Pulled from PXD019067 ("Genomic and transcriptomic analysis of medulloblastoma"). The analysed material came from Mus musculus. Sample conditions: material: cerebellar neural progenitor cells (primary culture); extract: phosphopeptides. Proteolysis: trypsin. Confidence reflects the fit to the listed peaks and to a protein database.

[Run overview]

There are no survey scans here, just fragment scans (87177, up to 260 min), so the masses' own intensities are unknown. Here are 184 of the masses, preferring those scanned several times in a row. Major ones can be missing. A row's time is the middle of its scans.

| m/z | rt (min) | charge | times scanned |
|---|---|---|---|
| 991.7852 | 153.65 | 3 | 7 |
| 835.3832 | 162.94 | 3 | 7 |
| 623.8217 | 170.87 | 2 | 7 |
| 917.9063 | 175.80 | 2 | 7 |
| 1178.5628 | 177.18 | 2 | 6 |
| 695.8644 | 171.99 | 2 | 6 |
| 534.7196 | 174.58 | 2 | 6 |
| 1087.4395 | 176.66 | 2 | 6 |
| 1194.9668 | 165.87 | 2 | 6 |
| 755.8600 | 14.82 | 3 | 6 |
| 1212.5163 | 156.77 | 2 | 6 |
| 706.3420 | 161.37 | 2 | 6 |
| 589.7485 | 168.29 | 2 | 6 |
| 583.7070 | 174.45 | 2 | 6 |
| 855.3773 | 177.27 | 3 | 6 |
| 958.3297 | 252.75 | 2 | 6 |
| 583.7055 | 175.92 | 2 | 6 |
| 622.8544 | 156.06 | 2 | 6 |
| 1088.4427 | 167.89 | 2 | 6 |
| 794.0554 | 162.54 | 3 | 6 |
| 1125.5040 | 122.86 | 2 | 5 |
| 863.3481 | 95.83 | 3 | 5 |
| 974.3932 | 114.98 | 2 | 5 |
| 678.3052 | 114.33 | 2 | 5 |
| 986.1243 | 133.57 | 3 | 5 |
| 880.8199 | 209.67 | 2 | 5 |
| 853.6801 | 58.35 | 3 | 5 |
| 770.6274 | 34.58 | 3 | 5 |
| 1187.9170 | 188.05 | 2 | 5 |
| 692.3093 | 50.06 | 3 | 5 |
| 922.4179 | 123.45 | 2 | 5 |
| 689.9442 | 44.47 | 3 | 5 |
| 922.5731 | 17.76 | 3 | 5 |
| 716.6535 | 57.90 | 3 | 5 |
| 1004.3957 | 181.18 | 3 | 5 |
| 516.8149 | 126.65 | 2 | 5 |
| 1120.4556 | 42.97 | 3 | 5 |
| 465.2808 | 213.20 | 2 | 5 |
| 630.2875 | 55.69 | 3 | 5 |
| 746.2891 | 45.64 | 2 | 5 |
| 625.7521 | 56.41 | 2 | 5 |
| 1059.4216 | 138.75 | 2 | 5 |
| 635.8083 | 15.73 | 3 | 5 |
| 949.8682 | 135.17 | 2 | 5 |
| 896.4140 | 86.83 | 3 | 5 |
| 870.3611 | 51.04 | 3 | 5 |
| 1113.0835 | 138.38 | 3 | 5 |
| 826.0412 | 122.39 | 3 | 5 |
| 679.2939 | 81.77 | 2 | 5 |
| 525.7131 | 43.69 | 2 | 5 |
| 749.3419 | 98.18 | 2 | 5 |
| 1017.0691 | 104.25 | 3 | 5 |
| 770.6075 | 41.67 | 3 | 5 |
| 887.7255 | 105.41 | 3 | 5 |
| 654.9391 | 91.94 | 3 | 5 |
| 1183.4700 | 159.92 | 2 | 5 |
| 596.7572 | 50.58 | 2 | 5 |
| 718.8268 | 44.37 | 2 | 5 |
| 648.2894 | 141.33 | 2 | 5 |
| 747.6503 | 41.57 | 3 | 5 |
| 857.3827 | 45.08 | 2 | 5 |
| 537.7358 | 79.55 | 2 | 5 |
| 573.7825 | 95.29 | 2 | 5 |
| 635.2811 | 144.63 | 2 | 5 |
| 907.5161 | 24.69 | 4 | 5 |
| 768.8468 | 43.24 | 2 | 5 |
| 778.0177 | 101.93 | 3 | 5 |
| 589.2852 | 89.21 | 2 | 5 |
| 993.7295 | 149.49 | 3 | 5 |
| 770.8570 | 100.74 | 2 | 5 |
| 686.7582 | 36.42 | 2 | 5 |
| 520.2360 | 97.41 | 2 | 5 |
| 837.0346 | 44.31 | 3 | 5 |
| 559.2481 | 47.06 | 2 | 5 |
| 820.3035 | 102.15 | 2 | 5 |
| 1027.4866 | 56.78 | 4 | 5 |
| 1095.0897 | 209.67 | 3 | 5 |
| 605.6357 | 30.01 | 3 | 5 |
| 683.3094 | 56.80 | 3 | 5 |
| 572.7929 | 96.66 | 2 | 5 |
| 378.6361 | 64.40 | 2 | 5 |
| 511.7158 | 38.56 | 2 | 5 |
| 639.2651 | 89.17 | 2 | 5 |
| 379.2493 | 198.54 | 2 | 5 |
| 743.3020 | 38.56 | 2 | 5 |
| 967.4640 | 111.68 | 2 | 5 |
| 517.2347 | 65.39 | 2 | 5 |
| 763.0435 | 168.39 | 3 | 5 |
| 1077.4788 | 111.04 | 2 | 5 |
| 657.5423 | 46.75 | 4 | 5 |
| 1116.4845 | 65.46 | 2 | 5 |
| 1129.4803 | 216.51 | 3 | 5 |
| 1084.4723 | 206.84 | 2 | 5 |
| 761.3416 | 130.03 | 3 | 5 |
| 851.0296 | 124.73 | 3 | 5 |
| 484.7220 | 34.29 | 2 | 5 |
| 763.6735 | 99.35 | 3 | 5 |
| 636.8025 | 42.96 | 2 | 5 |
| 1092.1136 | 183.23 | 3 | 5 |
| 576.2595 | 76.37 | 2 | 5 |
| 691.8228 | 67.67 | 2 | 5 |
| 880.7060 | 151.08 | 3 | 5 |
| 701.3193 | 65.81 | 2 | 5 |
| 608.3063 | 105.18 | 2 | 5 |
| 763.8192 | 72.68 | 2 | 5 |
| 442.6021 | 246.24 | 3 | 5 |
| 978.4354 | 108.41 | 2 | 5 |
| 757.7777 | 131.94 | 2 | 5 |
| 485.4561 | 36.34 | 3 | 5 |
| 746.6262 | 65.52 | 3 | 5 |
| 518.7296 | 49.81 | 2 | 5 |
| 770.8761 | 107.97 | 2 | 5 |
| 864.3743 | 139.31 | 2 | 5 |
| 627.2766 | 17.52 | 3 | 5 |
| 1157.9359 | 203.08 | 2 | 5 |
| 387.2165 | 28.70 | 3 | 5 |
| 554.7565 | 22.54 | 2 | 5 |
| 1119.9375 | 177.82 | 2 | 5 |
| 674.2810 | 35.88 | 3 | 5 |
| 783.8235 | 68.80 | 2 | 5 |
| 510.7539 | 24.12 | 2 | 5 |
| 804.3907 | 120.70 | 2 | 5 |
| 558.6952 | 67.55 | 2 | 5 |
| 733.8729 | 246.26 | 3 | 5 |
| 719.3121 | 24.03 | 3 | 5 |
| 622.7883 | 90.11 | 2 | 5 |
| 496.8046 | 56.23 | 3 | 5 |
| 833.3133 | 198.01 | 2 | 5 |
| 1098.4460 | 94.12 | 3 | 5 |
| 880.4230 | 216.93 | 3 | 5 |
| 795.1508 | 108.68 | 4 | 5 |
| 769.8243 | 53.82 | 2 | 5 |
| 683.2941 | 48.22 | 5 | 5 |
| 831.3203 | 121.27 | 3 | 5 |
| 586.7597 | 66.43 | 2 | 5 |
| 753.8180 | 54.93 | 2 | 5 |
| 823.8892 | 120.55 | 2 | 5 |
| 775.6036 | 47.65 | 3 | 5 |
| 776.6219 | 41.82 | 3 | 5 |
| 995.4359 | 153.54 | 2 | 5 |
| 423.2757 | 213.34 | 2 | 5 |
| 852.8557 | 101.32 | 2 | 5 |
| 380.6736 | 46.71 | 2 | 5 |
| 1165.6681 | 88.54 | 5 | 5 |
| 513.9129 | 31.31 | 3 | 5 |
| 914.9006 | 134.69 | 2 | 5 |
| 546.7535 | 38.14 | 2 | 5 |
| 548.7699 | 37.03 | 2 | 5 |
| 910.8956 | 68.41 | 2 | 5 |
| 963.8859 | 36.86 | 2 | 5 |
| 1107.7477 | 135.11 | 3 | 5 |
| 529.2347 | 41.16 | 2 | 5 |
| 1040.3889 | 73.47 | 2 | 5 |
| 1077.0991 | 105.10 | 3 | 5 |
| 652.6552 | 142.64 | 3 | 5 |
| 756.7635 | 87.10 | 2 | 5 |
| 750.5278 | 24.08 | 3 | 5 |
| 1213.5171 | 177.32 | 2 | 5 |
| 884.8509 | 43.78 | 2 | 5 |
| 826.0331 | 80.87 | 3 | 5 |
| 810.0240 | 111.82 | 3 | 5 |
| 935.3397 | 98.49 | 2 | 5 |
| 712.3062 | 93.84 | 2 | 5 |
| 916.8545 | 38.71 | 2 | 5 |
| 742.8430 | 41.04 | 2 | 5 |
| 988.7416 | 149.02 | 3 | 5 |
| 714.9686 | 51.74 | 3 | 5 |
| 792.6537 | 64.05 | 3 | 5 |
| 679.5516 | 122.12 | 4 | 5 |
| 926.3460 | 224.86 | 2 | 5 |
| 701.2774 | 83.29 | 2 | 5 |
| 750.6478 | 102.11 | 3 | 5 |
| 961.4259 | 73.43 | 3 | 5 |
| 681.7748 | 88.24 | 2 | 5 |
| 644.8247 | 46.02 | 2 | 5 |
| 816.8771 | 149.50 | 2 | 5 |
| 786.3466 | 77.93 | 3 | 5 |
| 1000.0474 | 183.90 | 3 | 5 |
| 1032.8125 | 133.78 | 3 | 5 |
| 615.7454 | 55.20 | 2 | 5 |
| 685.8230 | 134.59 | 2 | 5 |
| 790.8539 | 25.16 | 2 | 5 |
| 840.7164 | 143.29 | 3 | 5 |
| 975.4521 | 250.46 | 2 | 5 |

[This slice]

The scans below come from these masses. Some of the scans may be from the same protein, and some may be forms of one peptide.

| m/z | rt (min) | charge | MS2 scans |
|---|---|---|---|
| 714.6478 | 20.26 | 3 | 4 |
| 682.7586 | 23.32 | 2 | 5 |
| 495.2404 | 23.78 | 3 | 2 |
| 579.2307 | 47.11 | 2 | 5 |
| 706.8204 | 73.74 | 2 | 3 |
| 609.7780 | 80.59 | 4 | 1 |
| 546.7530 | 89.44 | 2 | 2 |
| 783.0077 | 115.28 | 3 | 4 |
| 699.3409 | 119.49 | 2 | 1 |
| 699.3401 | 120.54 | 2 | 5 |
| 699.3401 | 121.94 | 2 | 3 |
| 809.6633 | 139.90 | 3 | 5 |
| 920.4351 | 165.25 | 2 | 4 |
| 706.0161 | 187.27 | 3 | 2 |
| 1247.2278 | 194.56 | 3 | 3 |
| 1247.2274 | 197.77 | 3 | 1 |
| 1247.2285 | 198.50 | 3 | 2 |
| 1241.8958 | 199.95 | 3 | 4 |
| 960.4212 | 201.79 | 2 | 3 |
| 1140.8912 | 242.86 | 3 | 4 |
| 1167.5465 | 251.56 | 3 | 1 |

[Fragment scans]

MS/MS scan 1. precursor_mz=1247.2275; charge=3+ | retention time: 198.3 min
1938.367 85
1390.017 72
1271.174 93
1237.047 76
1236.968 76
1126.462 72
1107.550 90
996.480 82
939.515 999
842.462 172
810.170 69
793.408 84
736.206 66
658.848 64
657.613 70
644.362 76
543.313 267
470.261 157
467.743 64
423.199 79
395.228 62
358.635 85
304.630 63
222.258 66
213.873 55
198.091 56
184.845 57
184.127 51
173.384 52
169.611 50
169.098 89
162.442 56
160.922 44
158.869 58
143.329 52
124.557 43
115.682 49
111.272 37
Fragment annotation: internal PA (169.10) | b4 (423.20) | y9++ (470.26) | y5 (543.31) | y6 (644.36) | y8 (842.46) | y9 (939.52)
Potential peptides:
1. GHDLS[Phospho]PLASDILTNTSGSM[Oxidation]DEGDDYLPPTTPAVEK - speculative
2. GHDLSPLAS[Phospho]DILTNTSGSM[Oxidation]DEGDDYLPPTTPAVEK - speculative
3. GHDLSPLASDILTNTS[Phospho]GSM[Oxidation]DEGDDYLPPTTPAVEK - speculative
4. GHDLSPLASDILTNTSGS[Phospho]M[Oxidation]DEGDDYLPPTTPAVEK - speculative
Localization is not certain.
From: Microtubule-associated protein 2 (Map2, P20357), if the peptide is right

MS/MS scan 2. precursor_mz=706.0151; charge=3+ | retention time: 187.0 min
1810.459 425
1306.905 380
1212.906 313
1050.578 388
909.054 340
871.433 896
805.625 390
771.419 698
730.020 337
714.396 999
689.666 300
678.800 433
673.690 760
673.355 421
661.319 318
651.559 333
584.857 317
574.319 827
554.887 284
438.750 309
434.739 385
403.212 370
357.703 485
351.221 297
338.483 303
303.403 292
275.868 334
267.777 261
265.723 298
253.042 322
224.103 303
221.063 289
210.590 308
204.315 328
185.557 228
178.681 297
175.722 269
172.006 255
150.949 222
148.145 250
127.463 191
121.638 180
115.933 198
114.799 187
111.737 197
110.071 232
Fragment annotation: y6++ (357.70) | y3 (403.21) | y8++ (434.74) | y11-H3PO4++ (574.32) | precursor-H3PO4+++ (673.36) | precursor-H3PO4+++ isotope (673.69) | y6 (714.40) | y7 (771.42) | b8 (871.43) | y10-H3PO4 (1050.58)
Potential peptides:
1. KDEWGLAAPIS[Phospho]PGPLTPMR - good
From: Microtubule-associated protein 2 (Map2, P20357)

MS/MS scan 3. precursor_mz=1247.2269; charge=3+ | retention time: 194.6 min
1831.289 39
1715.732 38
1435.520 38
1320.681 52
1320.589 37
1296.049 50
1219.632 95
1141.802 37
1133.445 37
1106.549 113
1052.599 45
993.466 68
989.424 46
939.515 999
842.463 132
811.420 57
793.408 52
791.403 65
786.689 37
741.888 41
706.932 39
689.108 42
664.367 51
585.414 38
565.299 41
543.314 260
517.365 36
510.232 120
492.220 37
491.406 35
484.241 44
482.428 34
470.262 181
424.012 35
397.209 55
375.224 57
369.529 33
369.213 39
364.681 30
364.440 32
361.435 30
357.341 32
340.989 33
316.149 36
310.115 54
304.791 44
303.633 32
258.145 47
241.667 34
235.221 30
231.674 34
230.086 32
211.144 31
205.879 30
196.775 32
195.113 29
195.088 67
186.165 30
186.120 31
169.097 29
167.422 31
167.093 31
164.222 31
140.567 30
Fragment annotation: a2 (167.09) | internal PA (169.10) | b2 (195.09) | internal PP (195.11) | internal PL (211.14) | y2-H2O (258.15) | b3 (310.12) | internal DLS (316.15) | internal SPLA (369.21) | y3 (375.22) | internal PPTT (397.21) | y9++ (470.26) | internal PLASD (484.24) | b5-H2O (492.22) | b5 (510.23) | y5 (543.31) | internal PPTTPA (565.30) | b8 (791.40) | y8 (842.46) | y9 (939.52) | b10 (993.47) | y10 (1052.60) | b11 (1106.55) | b12 (1219.63) | b13 (1320.68)
Potential peptides:
1. GHDLSPLASDILTNTS[Phospho]GSM[Oxidation]DEGDDYLPPTTPAVEK - speculative
2. GHDLSPLASDILTNTSGS[Phospho]M[Oxidation]DEGDDYLPPTTPAVEK - speculative
3. GHDLSPLASDILTNT[Phospho]SGSM[Oxidation]DEGDDYLPPTTPAVEK - speculative
4. GHDLSPLASDILTNTSGSM[Oxidation]DEGDDY[Phospho]LPPTTPAVEK - speculative
Localization is not certain.
From: Microtubule-associated protein 2 (Map2, P20357)

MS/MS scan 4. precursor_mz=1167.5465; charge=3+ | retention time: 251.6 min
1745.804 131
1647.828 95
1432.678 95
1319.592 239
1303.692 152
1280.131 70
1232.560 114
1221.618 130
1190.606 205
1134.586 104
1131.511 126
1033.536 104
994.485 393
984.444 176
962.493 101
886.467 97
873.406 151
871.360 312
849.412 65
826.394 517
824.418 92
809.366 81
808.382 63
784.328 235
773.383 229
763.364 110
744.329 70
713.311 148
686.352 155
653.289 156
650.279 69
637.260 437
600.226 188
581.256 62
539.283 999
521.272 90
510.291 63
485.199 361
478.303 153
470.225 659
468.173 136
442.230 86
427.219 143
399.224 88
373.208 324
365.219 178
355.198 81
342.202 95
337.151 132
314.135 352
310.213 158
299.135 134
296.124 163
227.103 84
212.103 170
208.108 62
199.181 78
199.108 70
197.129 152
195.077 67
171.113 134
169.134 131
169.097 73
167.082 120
Fragment annotation: internal PA (169.10) | internal PV-CO (169.13) | internal PT-CO (171.11) | internal PV (197.13) | internal PT (199.11) | a2 (199.18) | internal PN (212.10) | internal EP (227.10) | internal PTD-H2O (296.12) | internal PNS (299.14) | internal PVL (310.21) | internal PTD (314.14) | b3 (342.20) | y3-H2O (355.20) | internal PAPV (365.22) | y3 (373.21) | internal PTDL (427.22) | y4-H3PO4 (442.23) | internal PAPVL (478.30) | internal PNSGE (485.20) | y5-H3PO4 (539.28) | y5 (637.26) | y6-H3PO4 (686.35) | y7-H3PO4 (773.38) | y6 (784.33) | b8-H2O (808.38) | b8-NH3 (809.37) | y15-H3PO4++ (824.42) | b8 (826.39) | y7 (871.36) | y15++ (873.41) | y8-H3PO4 (886.47) | y8 (984.44) | b10 (994.49) | y9-H3PO4 (1033.54) | y9 (1131.51) | y10-H3PO4 (1134.59) | b12 (1190.61) | y11-H3PO4 (1221.62) | y10 (1232.56) | b13 (1303.69) | y11 (1319.59) | y12 (1432.68) | y15-H3PO4 (1647.83) | y15 (1745.80)
Potential peptides:
1. ILDPNSGEPAPVLSS[Phospho]PTPTDLSTFLSFPS[Phospho]PEK - fair
2. ILDPNSGEPAPVLSSPT[Phospho]PTDLSTFLSFPS[Phospho]PEK - speculative
3. ILDPNSGEPAPVLS[Phospho]SPTPTDLSTFLSFPS[Phospho]PEK - speculative
Localization is not certain.
From: Ran GTPase-activating protein 1 (Rangap1, P46061)

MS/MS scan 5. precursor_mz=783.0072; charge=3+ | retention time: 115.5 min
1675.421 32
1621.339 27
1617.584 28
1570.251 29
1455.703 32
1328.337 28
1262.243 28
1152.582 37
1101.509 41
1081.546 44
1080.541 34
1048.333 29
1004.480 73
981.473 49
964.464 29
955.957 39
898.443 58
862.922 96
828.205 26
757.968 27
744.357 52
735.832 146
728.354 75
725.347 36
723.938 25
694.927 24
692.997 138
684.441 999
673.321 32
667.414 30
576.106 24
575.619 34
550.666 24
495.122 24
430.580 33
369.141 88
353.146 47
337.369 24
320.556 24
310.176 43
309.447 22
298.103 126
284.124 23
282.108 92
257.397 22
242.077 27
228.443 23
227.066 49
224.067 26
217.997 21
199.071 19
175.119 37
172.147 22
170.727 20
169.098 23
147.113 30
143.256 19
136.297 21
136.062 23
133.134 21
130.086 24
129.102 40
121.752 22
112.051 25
Fragment annotation: y1-H2O (129.10) | y1-NH3 (130.09) | y1 (147.11) | b3-H3PO4 (242.08) | y2 (310.18) | y5 (673.32) | y12++ (728.35) | y6 (744.36) | y15++ (862.92) | y16++ (898.44) | y17++ (955.96) | y18++ (1004.48) | y9 (1101.51) | y12 (1455.70)
Potential peptides:
1. DGS[Phospho]PDAPATPEKEEVAFSEYK - firm
From: Microtubule-associated protein 2 (Map2, P20357)

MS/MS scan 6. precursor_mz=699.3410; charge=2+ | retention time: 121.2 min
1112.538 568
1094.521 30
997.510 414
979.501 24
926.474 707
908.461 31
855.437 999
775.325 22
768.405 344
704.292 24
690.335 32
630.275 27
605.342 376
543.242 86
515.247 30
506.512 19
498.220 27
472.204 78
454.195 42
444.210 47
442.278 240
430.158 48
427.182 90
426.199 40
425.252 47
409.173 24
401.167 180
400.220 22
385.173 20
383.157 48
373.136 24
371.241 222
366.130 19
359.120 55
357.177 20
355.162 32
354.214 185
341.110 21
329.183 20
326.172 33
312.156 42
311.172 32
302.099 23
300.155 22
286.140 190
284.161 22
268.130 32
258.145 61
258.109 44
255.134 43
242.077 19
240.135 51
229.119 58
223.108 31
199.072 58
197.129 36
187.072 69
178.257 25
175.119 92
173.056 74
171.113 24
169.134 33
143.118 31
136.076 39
Fragment annotation: no ion series assigned
Potential peptides: no confident match

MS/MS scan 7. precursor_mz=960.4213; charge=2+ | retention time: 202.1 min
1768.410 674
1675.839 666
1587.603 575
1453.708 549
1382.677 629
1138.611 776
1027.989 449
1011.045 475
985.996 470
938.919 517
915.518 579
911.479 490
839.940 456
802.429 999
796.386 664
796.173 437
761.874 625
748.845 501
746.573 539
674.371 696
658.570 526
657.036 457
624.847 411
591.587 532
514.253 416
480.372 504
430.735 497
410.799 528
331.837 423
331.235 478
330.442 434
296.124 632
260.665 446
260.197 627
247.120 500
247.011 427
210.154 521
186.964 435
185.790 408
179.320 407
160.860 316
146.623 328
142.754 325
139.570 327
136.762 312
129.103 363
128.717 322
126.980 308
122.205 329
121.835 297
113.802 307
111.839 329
Fragment annotation: y1-H2O (129.10) | y2 (260.20) | y3 (331.24) | y6 (674.37) | y13++ (761.87) | y14-H3PO4++ (796.39) | y7 (802.43) | y8 (915.52)
Potential peptides:
1. ETS[Phospho]PET[Phospho]SLIQDEVALK - tentative
2. ETS[Phospho]PETS[Phospho]LIQDEVALK - tentative
Localization is not certain.
From: Microtubule-associated protein 2 (Map2, P20357)

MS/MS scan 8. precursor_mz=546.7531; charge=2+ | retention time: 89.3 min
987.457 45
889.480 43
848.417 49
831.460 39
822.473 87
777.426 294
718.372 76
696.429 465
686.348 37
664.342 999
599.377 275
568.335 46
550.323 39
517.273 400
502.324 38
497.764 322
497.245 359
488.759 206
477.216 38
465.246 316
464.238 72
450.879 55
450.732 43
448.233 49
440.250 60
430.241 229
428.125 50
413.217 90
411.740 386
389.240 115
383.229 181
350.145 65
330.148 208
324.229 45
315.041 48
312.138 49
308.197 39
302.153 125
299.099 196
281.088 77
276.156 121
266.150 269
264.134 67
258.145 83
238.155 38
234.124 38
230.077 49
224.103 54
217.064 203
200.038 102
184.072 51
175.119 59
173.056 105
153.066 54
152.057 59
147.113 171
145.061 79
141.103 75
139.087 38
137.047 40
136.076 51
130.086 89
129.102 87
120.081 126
Fragment annotation: y1-H2O (129.10) | y1-NH3 (130.09) | a2 (145.06) | y1 (147.11) | b2 (173.06) | b3 (230.08) | y2-H2O (258.15) | y2 (276.16) | b4-H3PO4 (299.10) | internal PPL (308.20) | internal PLL (324.23) | y7-H3PO4++ (383.23) | y3 (389.24) | y8-H3PO4++ (411.74) | y9-H3PO4++ (440.25) | precursor-H3PO4++ (497.76) | y4 (502.32) | internal PPLLE (550.32) | y5 (599.38) | y6 (696.43) | y8-H3PO4 (822.47) | b9-H3PO4 (848.42)
Potential peptides:
1. DGGS[Phospho]PPLLEK - firm
From: BCL-6 corepressor (Bcor, Q8CGN4)

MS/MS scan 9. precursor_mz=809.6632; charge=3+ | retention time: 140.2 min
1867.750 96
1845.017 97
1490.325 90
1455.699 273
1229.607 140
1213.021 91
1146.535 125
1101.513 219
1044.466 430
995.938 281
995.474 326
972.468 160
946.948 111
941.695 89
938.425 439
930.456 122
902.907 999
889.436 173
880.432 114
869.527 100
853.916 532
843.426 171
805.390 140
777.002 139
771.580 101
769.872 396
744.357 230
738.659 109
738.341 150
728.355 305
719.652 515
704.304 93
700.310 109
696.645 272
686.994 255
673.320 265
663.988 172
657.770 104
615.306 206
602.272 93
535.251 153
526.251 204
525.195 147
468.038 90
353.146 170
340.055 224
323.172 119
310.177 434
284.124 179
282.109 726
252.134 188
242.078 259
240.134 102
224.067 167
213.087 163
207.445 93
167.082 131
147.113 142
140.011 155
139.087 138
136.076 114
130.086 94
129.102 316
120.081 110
Against scan 5, the neutral mass is about 79.97 Da heavier. The peaks in common include that scan's y1, y2, y5, y6, y9, y12 and y12++. Moved by the same mass, divided by the ion's charge: that scan's y15++ to 902.91, y16++ to 938.43, y17++ to 995.94, y18++ to 1044.47.
Fragment annotation: Imm-F (120.08) | y1-H2O (129.10) | y1-NH3 (130.09) | Imm-Y (136.08) | y1 (147.11) | internal PD (213.09) | internal APA (240.13) | b3-H3PO4 (242.08) | internal PDA (284.12) | y2 (310.18) | b3 (340.06) | b6-H3PO4 (525.20) | y4 (526.25) | y10++ (615.31) | y5 (673.32) | y18+++ (696.65) | internal PAT[Phospho]PEK (704.30) | y12++ (728.36) | y6 (744.36) | y13-H3PO4++ (769.87) | precursor-H3PO4+++ (777.00) | y14-H3PO4++ (805.39) | y7 (843.43) | y15-H3PO4++ (853.92) | y16-H3PO4++ (889.44) | y15++ (902.91) | y16++ (938.43) | y17-H3PO4++ (946.95) | y8 (972.47) | y18-H3PO4++ (995.47) | y17++ (995.94) | y18++ (1044.47) | y9 (1101.51) | y10 (1229.61) | y12 (1455.70)
Potential peptides:
1. DGS[Phospho]PDAPAT[Phospho]PEKEEVAFSEYK - firm
From: Microtubule-associated protein 2 (Map2, P20357)

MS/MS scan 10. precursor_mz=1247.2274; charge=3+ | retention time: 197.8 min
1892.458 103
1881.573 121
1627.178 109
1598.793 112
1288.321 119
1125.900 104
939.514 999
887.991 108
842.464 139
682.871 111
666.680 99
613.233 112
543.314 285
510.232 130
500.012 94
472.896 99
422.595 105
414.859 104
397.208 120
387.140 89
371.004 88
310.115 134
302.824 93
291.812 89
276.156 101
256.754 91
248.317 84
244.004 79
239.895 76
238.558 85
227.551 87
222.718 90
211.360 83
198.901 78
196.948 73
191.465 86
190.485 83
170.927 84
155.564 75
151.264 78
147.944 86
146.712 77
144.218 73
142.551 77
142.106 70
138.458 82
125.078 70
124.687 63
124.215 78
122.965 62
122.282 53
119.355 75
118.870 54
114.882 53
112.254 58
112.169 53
Fragment annotation: y2 (276.16) | b3 (310.12) | internal PPTT (397.21) | b5 (510.23) | y5 (543.31) | y8 (842.46) | y9 (939.51)
Potential peptides:
1. GHDLSPLAS[Phospho]DILTNTSGSM[Oxidation]DEGDDYLPPTTPAVEK - speculative
2. GHDLSPLASDILTNTSGSM[Oxidation]DEGDDY[Phospho]LPPTTPAVEK - speculative
3. GHDLSPLASDILTNTS[Phospho]GSM[Oxidation]DEGDDYLPPTTPAVEK - speculative
4. GHDLSPLASDILTNTSGS[Phospho]M[Oxidation]DEGDDYLPPTTPAVEK - speculative
Localization is not certain.
From: Microtubule-associated protein 2 (Map2, P20357), if the peptide is right

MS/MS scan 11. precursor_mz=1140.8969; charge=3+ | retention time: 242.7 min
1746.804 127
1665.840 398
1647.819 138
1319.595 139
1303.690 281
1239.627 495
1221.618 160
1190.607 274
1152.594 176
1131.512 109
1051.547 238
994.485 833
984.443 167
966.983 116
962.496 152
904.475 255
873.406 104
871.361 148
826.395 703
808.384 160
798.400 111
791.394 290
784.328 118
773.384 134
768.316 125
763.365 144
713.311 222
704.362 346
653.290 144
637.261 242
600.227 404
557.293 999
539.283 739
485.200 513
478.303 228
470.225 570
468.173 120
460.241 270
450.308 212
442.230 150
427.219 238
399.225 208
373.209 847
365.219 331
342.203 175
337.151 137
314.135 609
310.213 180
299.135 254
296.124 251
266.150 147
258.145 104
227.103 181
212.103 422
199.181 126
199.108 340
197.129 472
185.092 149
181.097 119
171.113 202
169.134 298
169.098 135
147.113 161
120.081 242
Fragment annotation: Imm-F (120.08) | y1 (147.11) | internal PA (169.10) | internal PV-CO (169.13) | internal PT-CO (171.11) | internal PT-H2O (181.10) | internal PS (185.09) | internal PV (197.13) | internal PT (199.11) | a2 (199.18) | internal PN (212.10) | internal EP (227.10) | y2-H2O (258.15) | internal PAP (266.15) | internal PTD-H2O (296.12) | internal PNS (299.14) | internal PVL (310.21) | internal PTD (314.14) | b3 (342.20) | internal PAPV (365.22) | y3 (373.21) | internal PTDL (427.22) | y4-H2O (442.23) | y4 (460.24) | internal PAPVL (478.30) | internal PNSGE (485.20) | y5-H2O (539.28) | y5 (557.29) | y6 (704.36) | y7-H2O (773.38) | y7 (791.39) | a8 (798.40) | b8-H2O (808.38) | b8 (826.40) | y8 (904.48) | y18-H3PO4++ (966.98) | b10 (994.49) | y9 (1051.55) | y10 (1152.59) | b12 (1190.61) | y11-H2O (1221.62) | y11 (1239.63) | b13 (1303.69) | y15-H2O (1647.82) | y15 (1665.84)
Potential peptides:
1. ILDPNSGEPAPVLSS[Phospho]PTPTDLSTFLSFPSPEK - tentative
2. ILDPNSGEPAPVLSSPT[Phospho]PTDLSTFLSFPSPEK - speculative
3. ILDPNSGEPAPVLSSPTPTDLS[Phospho]TFLSFPSPEK - speculative
4. ILDPNSGEPAPVLSSPTPT[Phospho]DLSTFLSFPSPEK - speculative
Localization is not certain.
From: Ran GTPase-activating protein 1 (Rangap1, P46061)

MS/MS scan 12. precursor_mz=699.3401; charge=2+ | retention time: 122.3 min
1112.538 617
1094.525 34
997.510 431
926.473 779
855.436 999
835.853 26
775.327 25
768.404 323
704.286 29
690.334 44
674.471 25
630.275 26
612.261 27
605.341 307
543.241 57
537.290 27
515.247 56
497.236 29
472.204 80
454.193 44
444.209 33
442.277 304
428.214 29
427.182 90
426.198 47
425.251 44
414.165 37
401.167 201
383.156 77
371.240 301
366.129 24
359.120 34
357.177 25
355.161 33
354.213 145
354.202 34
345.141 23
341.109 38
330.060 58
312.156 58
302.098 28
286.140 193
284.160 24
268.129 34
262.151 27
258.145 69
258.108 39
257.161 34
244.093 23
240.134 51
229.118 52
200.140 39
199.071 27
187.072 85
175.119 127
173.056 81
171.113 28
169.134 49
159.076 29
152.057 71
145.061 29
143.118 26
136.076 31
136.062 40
Fragment annotation: no ion series assigned
Potential peptides: unidentified

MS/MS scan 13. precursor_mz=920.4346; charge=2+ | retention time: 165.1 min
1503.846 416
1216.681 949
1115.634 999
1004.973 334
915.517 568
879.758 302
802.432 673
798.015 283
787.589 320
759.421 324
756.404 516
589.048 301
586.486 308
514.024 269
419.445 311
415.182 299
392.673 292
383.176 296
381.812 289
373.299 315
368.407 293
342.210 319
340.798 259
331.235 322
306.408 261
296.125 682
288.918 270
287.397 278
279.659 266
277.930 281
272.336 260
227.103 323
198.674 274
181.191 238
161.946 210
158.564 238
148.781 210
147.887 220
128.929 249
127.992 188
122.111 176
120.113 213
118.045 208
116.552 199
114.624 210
Fragment annotation: y3 (331.24) | internal PETS (415.18) | y14-H3PO4++ (756.40) | y7 (802.43) | y8 (915.52) | y10 (1115.63) | y11 (1216.68)
Potential peptides:
1. ETS[Phospho]PETSLIQDEVALK - good
From: Microtubule-associated protein 2 (Map2, P20357)

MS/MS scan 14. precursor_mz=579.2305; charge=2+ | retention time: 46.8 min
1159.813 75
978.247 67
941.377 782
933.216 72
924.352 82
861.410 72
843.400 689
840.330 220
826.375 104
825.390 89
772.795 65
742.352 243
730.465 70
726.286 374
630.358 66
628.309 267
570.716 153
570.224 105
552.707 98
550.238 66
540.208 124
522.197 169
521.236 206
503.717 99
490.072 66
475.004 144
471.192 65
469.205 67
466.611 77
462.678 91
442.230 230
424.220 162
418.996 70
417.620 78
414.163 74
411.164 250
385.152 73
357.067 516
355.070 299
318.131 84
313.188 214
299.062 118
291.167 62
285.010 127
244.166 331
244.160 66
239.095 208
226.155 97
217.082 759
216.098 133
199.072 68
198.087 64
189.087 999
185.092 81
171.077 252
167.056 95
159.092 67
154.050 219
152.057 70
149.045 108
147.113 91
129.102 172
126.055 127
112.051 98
Fragment annotation: y1-H2O (129.10) | y1 (147.11) | Imm-W (159.09) | a2 (189.09) | internal TN-H2O (198.09) | b2-H2O (199.07) | internal TN (216.10) | b2 (217.08) | y2-H2O (226.16) | y2 (244.17) | y3-H3PO4 (313.19) | b3 (318.13) | y3 (411.16) | b4-H2O (414.16) | y4-H3PO4 (442.23) | y7-NH3++ (462.68) | y7++ (471.19) | y4-H2O (522.20) | y4 (540.21) | precursor-H2O++ (570.22) | precursor-NH3++ (570.72) | y5-H3PO4 (628.31) | y5 (726.29) | y6-H3PO4 (742.35) | y6 (840.33) | y7-H3PO4 (843.40) | y7-NH3 (924.35) | y7 (941.38)
Potential peptides:
1. SETNWES[Phospho]PK - firm
From: Protein LYRIC (Mtdh, Q80WJ7)

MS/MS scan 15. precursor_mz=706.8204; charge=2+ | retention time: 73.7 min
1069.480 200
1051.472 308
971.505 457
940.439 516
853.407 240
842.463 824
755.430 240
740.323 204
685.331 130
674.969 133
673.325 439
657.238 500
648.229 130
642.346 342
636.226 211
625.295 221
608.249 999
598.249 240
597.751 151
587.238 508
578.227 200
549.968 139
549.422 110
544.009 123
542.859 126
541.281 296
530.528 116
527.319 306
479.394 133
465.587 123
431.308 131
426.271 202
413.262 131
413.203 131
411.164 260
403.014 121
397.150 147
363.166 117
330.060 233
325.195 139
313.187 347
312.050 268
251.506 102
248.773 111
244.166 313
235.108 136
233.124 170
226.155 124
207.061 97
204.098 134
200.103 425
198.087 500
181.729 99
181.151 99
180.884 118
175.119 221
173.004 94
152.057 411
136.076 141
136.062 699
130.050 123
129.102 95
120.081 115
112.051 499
Fragment annotation: y1-H2O (129.10) | b3-H2O (198.09) | y2-H2O (226.16) | y2 (244.17) | y3-H3PO4 (313.19) | y3 (411.16) | y4-H3PO4 (426.27) | y5-H3PO4 (527.32) | y5 (625.30) | y6-H3PO4 (642.35) | y6 (740.32) | y7-H3PO4 (755.43) | y8-H3PO4 (842.46) | y7 (853.41) | y8 (940.44) | y9-H3PO4 (971.51) | y9-H2O (1051.47) | y9 (1069.48)
Potential peptides:
1. GSAQESLDTIS[Phospho]PK - firm
From: Microtubule-associated protein 2 (Map2, P20357)

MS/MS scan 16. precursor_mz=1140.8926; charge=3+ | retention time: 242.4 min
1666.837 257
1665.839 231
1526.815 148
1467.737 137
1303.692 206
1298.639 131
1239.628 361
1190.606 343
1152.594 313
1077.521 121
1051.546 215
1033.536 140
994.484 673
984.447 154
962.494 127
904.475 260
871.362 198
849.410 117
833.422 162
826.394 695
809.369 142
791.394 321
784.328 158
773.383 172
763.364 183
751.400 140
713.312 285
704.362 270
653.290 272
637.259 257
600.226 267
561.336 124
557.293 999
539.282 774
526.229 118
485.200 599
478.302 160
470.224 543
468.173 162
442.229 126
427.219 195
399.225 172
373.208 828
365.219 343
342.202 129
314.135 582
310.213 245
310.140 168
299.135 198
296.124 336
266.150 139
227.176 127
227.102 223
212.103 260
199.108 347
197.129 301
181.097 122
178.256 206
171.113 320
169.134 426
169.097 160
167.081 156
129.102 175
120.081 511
Fragment annotation: Imm-F (120.08) | y1-H2O (129.10) | internal PA (169.10) | internal PV-CO (169.13) | internal PT-CO (171.11) | internal PT-H2O (181.10) | internal PV (197.13) | internal PT (199.11) | internal PN (212.10) | internal EP (227.10) | b2 (227.18) | internal PAP (266.15) | internal PTD-H2O (296.12) | internal PNS (299.14) | internal PVL (310.21) | internal PTD (314.14) | b3 (342.20) | internal PAPV (365.22) | y3 (373.21) | internal PTDL (427.22) | y4-H2O (442.23) | internal PAPVL (478.30) | internal PNSGE (485.20) | y5-H2O (539.28) | y5 (557.29) | y6 (704.36) | y7-H2O (773.38) | y7 (791.39) | b8-NH3 (809.37) | b8 (826.39) | y15++ (833.42) | y8 (904.48) | b10 (994.48) | y9-H2O (1033.54) | y9 (1051.55) | y10 (1152.59) | b12 (1190.61) | y11 (1239.63) | b13 (1303.69) | y13 (1467.74) | y15 (1665.84) | y15 isotope (1666.84)
Potential peptides:
1. ILDPNSGEPAPVLSS[Phospho]PTPTDLSTFLSFPSPEK - tentative
2. ILDPNSGEPAPVLSSPT[Phospho]PTDLSTFLSFPSPEK - speculative
3. ILDPNSGEPAPVLS[Phospho]SPTPTDLSTFLSFPSPEK - speculative
Localization is not certain.
From: Ran GTPase-activating protein 1 (Rangap1, P46061)

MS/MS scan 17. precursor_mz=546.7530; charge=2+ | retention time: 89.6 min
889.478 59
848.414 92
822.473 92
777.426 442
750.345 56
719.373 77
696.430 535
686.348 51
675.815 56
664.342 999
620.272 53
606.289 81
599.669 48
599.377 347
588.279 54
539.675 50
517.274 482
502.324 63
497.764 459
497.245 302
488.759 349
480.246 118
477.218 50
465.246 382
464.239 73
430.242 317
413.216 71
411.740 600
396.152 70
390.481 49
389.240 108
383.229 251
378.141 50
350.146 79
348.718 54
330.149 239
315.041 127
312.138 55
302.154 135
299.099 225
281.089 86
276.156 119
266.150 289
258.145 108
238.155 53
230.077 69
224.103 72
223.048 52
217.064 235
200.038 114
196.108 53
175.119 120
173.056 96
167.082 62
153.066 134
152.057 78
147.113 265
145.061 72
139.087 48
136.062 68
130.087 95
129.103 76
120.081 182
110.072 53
Same precursor as scan 8 and at about the same time. The peaks in common include scan 8's b2, b3, y1, y2, y3, y4, y5 and y6.
Fragment annotation: y1-H2O (129.10) | y1-NH3 (130.09) | a2 (145.06) | y1 (147.11) | b2 (173.06) | b3 (230.08) | y2-H2O (258.15) | y2 (276.16) | b4-H3PO4 (299.10) | y6++ (348.72) | y7-H3PO4++ (383.23) | y3 (389.24) | b5-H3PO4 (396.15) | y8-H3PO4++ (411.74) | precursor-H3PO4++ (497.76) | y4 (502.32) | y5 (599.38) | b7-H3PO4 (606.29) | y6 (696.43) | b8-H3PO4 (719.37) | y8-H3PO4 (822.47) | b9-H3PO4 (848.41)
Potential peptides:
1. DGGS[Phospho]PPLLEK - firm
From: BCL-6 corepressor (Bcor, Q8CGN4)

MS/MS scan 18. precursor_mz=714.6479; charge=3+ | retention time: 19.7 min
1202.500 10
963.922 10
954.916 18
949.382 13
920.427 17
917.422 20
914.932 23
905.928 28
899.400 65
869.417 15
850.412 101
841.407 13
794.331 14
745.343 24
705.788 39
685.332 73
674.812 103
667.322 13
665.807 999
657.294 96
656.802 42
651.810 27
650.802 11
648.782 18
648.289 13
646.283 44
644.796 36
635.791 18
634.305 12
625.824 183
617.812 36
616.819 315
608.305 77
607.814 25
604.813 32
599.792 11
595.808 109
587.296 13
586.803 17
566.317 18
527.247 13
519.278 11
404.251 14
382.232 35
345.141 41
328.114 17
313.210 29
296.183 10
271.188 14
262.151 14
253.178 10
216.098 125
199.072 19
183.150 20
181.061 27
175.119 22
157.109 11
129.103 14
Fragment annotation: y1-H2O (129.10) | b2-NH3 (199.07) | b2 (216.10) | b3-NH3 (328.11) | b3 (345.14) | y3 (404.25) | y4 (519.28) | y10-H3PO4++ (587.30) | y5 (634.31) | y13-H3PO4++ (745.34) | y13++ (794.33) | y15-H3PO4++ (850.41) | y15++ (899.40) | y16-H3PO4++ (914.93) | y8-H3PO4 (917.42) | y16-H2O++ (954.92) | y16++ (963.92)
Potential peptides:
1. SQEPISNDQKVS[Phospho]DDDKEK - good
From: Protein LYRIC (Mtdh, Q80WJ7)

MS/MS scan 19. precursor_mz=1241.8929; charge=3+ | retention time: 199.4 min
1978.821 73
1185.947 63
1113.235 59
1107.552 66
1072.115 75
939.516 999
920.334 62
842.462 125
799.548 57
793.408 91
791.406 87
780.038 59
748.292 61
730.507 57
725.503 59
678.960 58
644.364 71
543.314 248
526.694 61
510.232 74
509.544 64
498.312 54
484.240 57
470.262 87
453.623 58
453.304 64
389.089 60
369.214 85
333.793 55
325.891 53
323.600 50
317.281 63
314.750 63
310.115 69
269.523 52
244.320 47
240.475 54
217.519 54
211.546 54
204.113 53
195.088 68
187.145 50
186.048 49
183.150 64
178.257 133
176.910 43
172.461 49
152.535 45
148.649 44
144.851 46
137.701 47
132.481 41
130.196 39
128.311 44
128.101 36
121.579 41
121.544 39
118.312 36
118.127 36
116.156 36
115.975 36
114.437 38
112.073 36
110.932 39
Fragment annotation: b2 (195.09) | b3 (310.12) | internal SPLA (369.21) | y9++ (470.26) | internal PLASD (484.24) | b5 (510.23) | y5 (543.31) | y6 (644.36) | b8 (791.41) | y8 (842.46) | y9 (939.52)
Potential peptides:
1. GHDLSPLASDILTNTSGS[Phospho]MDEGDDYLPPTTPAVEK - speculative
2. GHDLSPLASDILTNTS[Phospho]GSMDEGDDYLPPTTPAVEK - speculative
3. GHDLSPLAS[Phospho]DILTNTSGSMDEGDDYLPPTTPAVEK - speculative
4. GHDLSPLASDILT[Phospho]NTSGSMDEGDDYLPPTTPAVEK - speculative
Localization is not certain.
From: Microtubule-associated protein 2 (Map2, P20357), if the peptide is right

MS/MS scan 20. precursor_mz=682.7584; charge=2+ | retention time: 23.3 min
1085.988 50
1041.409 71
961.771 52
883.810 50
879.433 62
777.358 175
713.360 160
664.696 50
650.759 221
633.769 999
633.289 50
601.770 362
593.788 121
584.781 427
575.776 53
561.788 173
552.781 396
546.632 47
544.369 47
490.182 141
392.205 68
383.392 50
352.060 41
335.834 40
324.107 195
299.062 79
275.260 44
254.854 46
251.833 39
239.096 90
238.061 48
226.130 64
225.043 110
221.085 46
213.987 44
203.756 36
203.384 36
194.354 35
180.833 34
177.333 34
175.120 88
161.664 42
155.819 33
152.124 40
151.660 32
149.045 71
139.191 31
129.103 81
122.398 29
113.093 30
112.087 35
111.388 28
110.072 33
Fragment annotation: Imm-R-NH3 (112.09) | y1 (175.12) | b2-H3PO4 (226.13) | b2 (324.11) | b4-H3PO4 (490.18) | precursor-H3PO4++ (633.77) | precursor-CH4SO++ (650.76) | y7-CH4SO (713.36) | y7 (777.36) | y9 (1041.41)
Potential peptides:
1. RS[Phospho]PS[Phospho]PAAM[Oxidation]SER - good
From: VCP nuclear cofactor family member 1 (Vcf1, A2A6P4)

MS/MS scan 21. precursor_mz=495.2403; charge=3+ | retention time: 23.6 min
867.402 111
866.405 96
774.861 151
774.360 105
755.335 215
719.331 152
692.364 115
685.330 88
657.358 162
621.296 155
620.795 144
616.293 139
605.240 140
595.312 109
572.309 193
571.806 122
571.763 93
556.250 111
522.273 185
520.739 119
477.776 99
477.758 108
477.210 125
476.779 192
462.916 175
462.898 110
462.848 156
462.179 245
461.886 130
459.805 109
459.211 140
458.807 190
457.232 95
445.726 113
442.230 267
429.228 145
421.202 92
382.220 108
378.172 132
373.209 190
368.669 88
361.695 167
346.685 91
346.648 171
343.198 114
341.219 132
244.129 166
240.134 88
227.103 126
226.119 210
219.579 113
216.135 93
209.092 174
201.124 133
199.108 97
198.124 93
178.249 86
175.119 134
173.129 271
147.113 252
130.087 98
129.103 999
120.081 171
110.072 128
Fragment annotation: y1-H2O (129.10) | y1-NH3 (130.09) | y1 (147.11) | a2 (216.14) | b2-H2O (226.12) | b2-NH3 (227.10) | b2 (244.13) | b3 (343.20) | y3 (373.21) | y6++ (378.17) | y4-H3PO4 (442.23) | y9++ (520.74) | y10-H3PO4++ (522.27) | y11-H3PO4++ (571.81) | b6 (616.29) | y11++ (620.80) | y11++ isotope (621.30) | y6-H3PO4 (657.36) | y6 (755.34)
Potential peptides:
1. DKVTDGISKS[Phospho]PEK - good
From: Microtubule-associated protein 2 (Map2, P20357)

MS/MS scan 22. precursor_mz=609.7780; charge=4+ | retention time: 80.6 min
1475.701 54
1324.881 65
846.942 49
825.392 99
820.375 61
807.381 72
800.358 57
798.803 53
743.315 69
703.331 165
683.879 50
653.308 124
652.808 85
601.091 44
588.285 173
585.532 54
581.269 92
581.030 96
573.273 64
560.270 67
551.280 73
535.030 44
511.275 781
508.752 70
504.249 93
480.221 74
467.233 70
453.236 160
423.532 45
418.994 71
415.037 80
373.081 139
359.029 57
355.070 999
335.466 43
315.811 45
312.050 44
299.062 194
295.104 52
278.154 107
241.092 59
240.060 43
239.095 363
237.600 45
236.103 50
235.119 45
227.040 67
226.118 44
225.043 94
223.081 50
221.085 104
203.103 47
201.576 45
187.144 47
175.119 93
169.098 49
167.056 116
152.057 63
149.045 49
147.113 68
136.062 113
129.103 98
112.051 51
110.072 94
Fragment annotation: Imm-H (110.07) | y1-H2O (129.10) | y1 (147.11) | b2 (169.10) | y2 (278.15) | b9-H3PO4++ (467.23) | y4 (504.25) | y5-H2O (573.27) | y11++ (588.29) | y12++ (652.81) | y12++ isotope (653.31) | y13++ (703.33) | y7-H2O (807.38) | b8-H3PO4 (820.38) | y7 (825.39)
Potential peptides:
1. APHWTS[Phospho]ASLTEAAAHPHSPEMK - tentative
2. APHWTSAS[Phospho]LTEAAAHPHSPEMK - speculative
3. APHWT[Phospho]SASLTEAAAHPHSPEMK - speculative
Localization is not certain.
From: Microtubule-associated protein 2 (Map2, P20357)

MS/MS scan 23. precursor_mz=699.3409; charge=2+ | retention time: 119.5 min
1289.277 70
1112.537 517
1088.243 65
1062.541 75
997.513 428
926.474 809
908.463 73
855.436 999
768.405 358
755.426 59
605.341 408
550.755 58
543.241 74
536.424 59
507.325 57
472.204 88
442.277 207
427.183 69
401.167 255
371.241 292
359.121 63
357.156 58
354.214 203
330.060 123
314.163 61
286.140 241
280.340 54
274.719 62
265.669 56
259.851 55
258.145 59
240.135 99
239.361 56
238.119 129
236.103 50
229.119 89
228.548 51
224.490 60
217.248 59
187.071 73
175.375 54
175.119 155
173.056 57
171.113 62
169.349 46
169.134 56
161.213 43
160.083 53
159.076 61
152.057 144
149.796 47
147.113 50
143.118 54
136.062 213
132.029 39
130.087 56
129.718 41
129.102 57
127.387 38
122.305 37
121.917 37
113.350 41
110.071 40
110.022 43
Fragment annotation: no ion series assigned
Potential peptides: none found

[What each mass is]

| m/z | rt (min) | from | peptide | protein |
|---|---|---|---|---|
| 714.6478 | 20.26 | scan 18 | SQEPISNDQKVS[Phospho]DDDKEK | Mtdh |
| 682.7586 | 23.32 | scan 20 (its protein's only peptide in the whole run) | RS[Phospho]PS[Phospho]PAAM[Oxidation]SER | Vcf1 (rests on one peptide) |
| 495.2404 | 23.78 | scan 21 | DKVTDGISKS[Phospho]PEK | Map2 |
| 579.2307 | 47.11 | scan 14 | SETNWES[Phospho]PK | Mtdh |
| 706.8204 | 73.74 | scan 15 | GSAQESLDTIS[Phospho]PK | Map2 |
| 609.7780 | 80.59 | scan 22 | APHWTS[Phospho]ASLTEAAAHPHSPEMK (site uncertain) | Map2 |
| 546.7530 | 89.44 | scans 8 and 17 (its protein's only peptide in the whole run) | DGGS[Phospho]PPLLEK | Bcor (rests on one peptide) |
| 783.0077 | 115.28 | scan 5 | DGS[Phospho]PDAPATPEKEEVAFSEYK | Map2 |
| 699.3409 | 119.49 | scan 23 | not assigned | - |
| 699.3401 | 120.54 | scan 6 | not assigned | - |
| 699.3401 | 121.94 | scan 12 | not assigned | - |
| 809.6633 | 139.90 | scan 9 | DGS[Phospho]PDAPAT[Phospho]PEKEEVAFSEYK | Map2 |
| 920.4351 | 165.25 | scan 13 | ETS[Phospho]PETSLIQDEVALK | Map2 |
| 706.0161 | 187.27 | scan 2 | KDEWGLAAPIS[Phospho]PGPLTPMR | Map2 |
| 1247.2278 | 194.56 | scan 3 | GHDLSPLASDILTNTS[Phospho]GSM[Oxidation]DEGDDYLPPTTPAVEK (site uncertain) | Map2 |
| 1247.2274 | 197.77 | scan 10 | GHDLSPLAS[Phospho]DILTNTSGSM[Oxidation]DEGDDYLPPTTPAVEK (only a guess) | Map2, if the peptide is right |
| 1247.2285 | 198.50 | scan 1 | GHDLS[Phospho]PLASDILTNTSGSM[Oxidation]DEGDDYLPPTTPAVEK (only a guess) | Map2, if the peptide is right |
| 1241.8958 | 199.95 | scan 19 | GHDLSPLASDILTNTSGS[Phospho]MDEGDDYLPPTTPAVEK (only a guess) | Map2, if the peptide is right |
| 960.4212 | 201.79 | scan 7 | ETS[Phospho]PET[Phospho]SLIQDEVALK (site uncertain) | Map2 |
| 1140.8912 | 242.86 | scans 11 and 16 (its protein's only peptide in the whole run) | ILDPNSGEPAPVLSS[Phospho]PTPTDLSTFLSFPSPEK (site uncertain) | Rangap1 (rests on one peptide) |
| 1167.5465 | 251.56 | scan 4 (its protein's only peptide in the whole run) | ILDPNSGEPAPVLSS[Phospho]PTPTDLSTFLSFPS[Phospho]PEK (site uncertain) | Rangap1 (rests on one peptide) |

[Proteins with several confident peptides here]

- Scans 2, 3, 5, 7, 9, 13, 15, 21 and 22: 7 peptides of Microtubule-associated protein 2 (Map2, P20357). These scans cover residues 11-32, 273-291, 598-610, 722-756, 1159-1174, 1350-1370 and 1530-1542 of its 1828 residues. Scans 1, 10 and 19 may belong here too.
- Scans 14 and 18: 2 peptides of Protein LYRIC (Mtdh, Q80WJ7). These scans cover residues 412-429 and 559-567 of its 579 residues.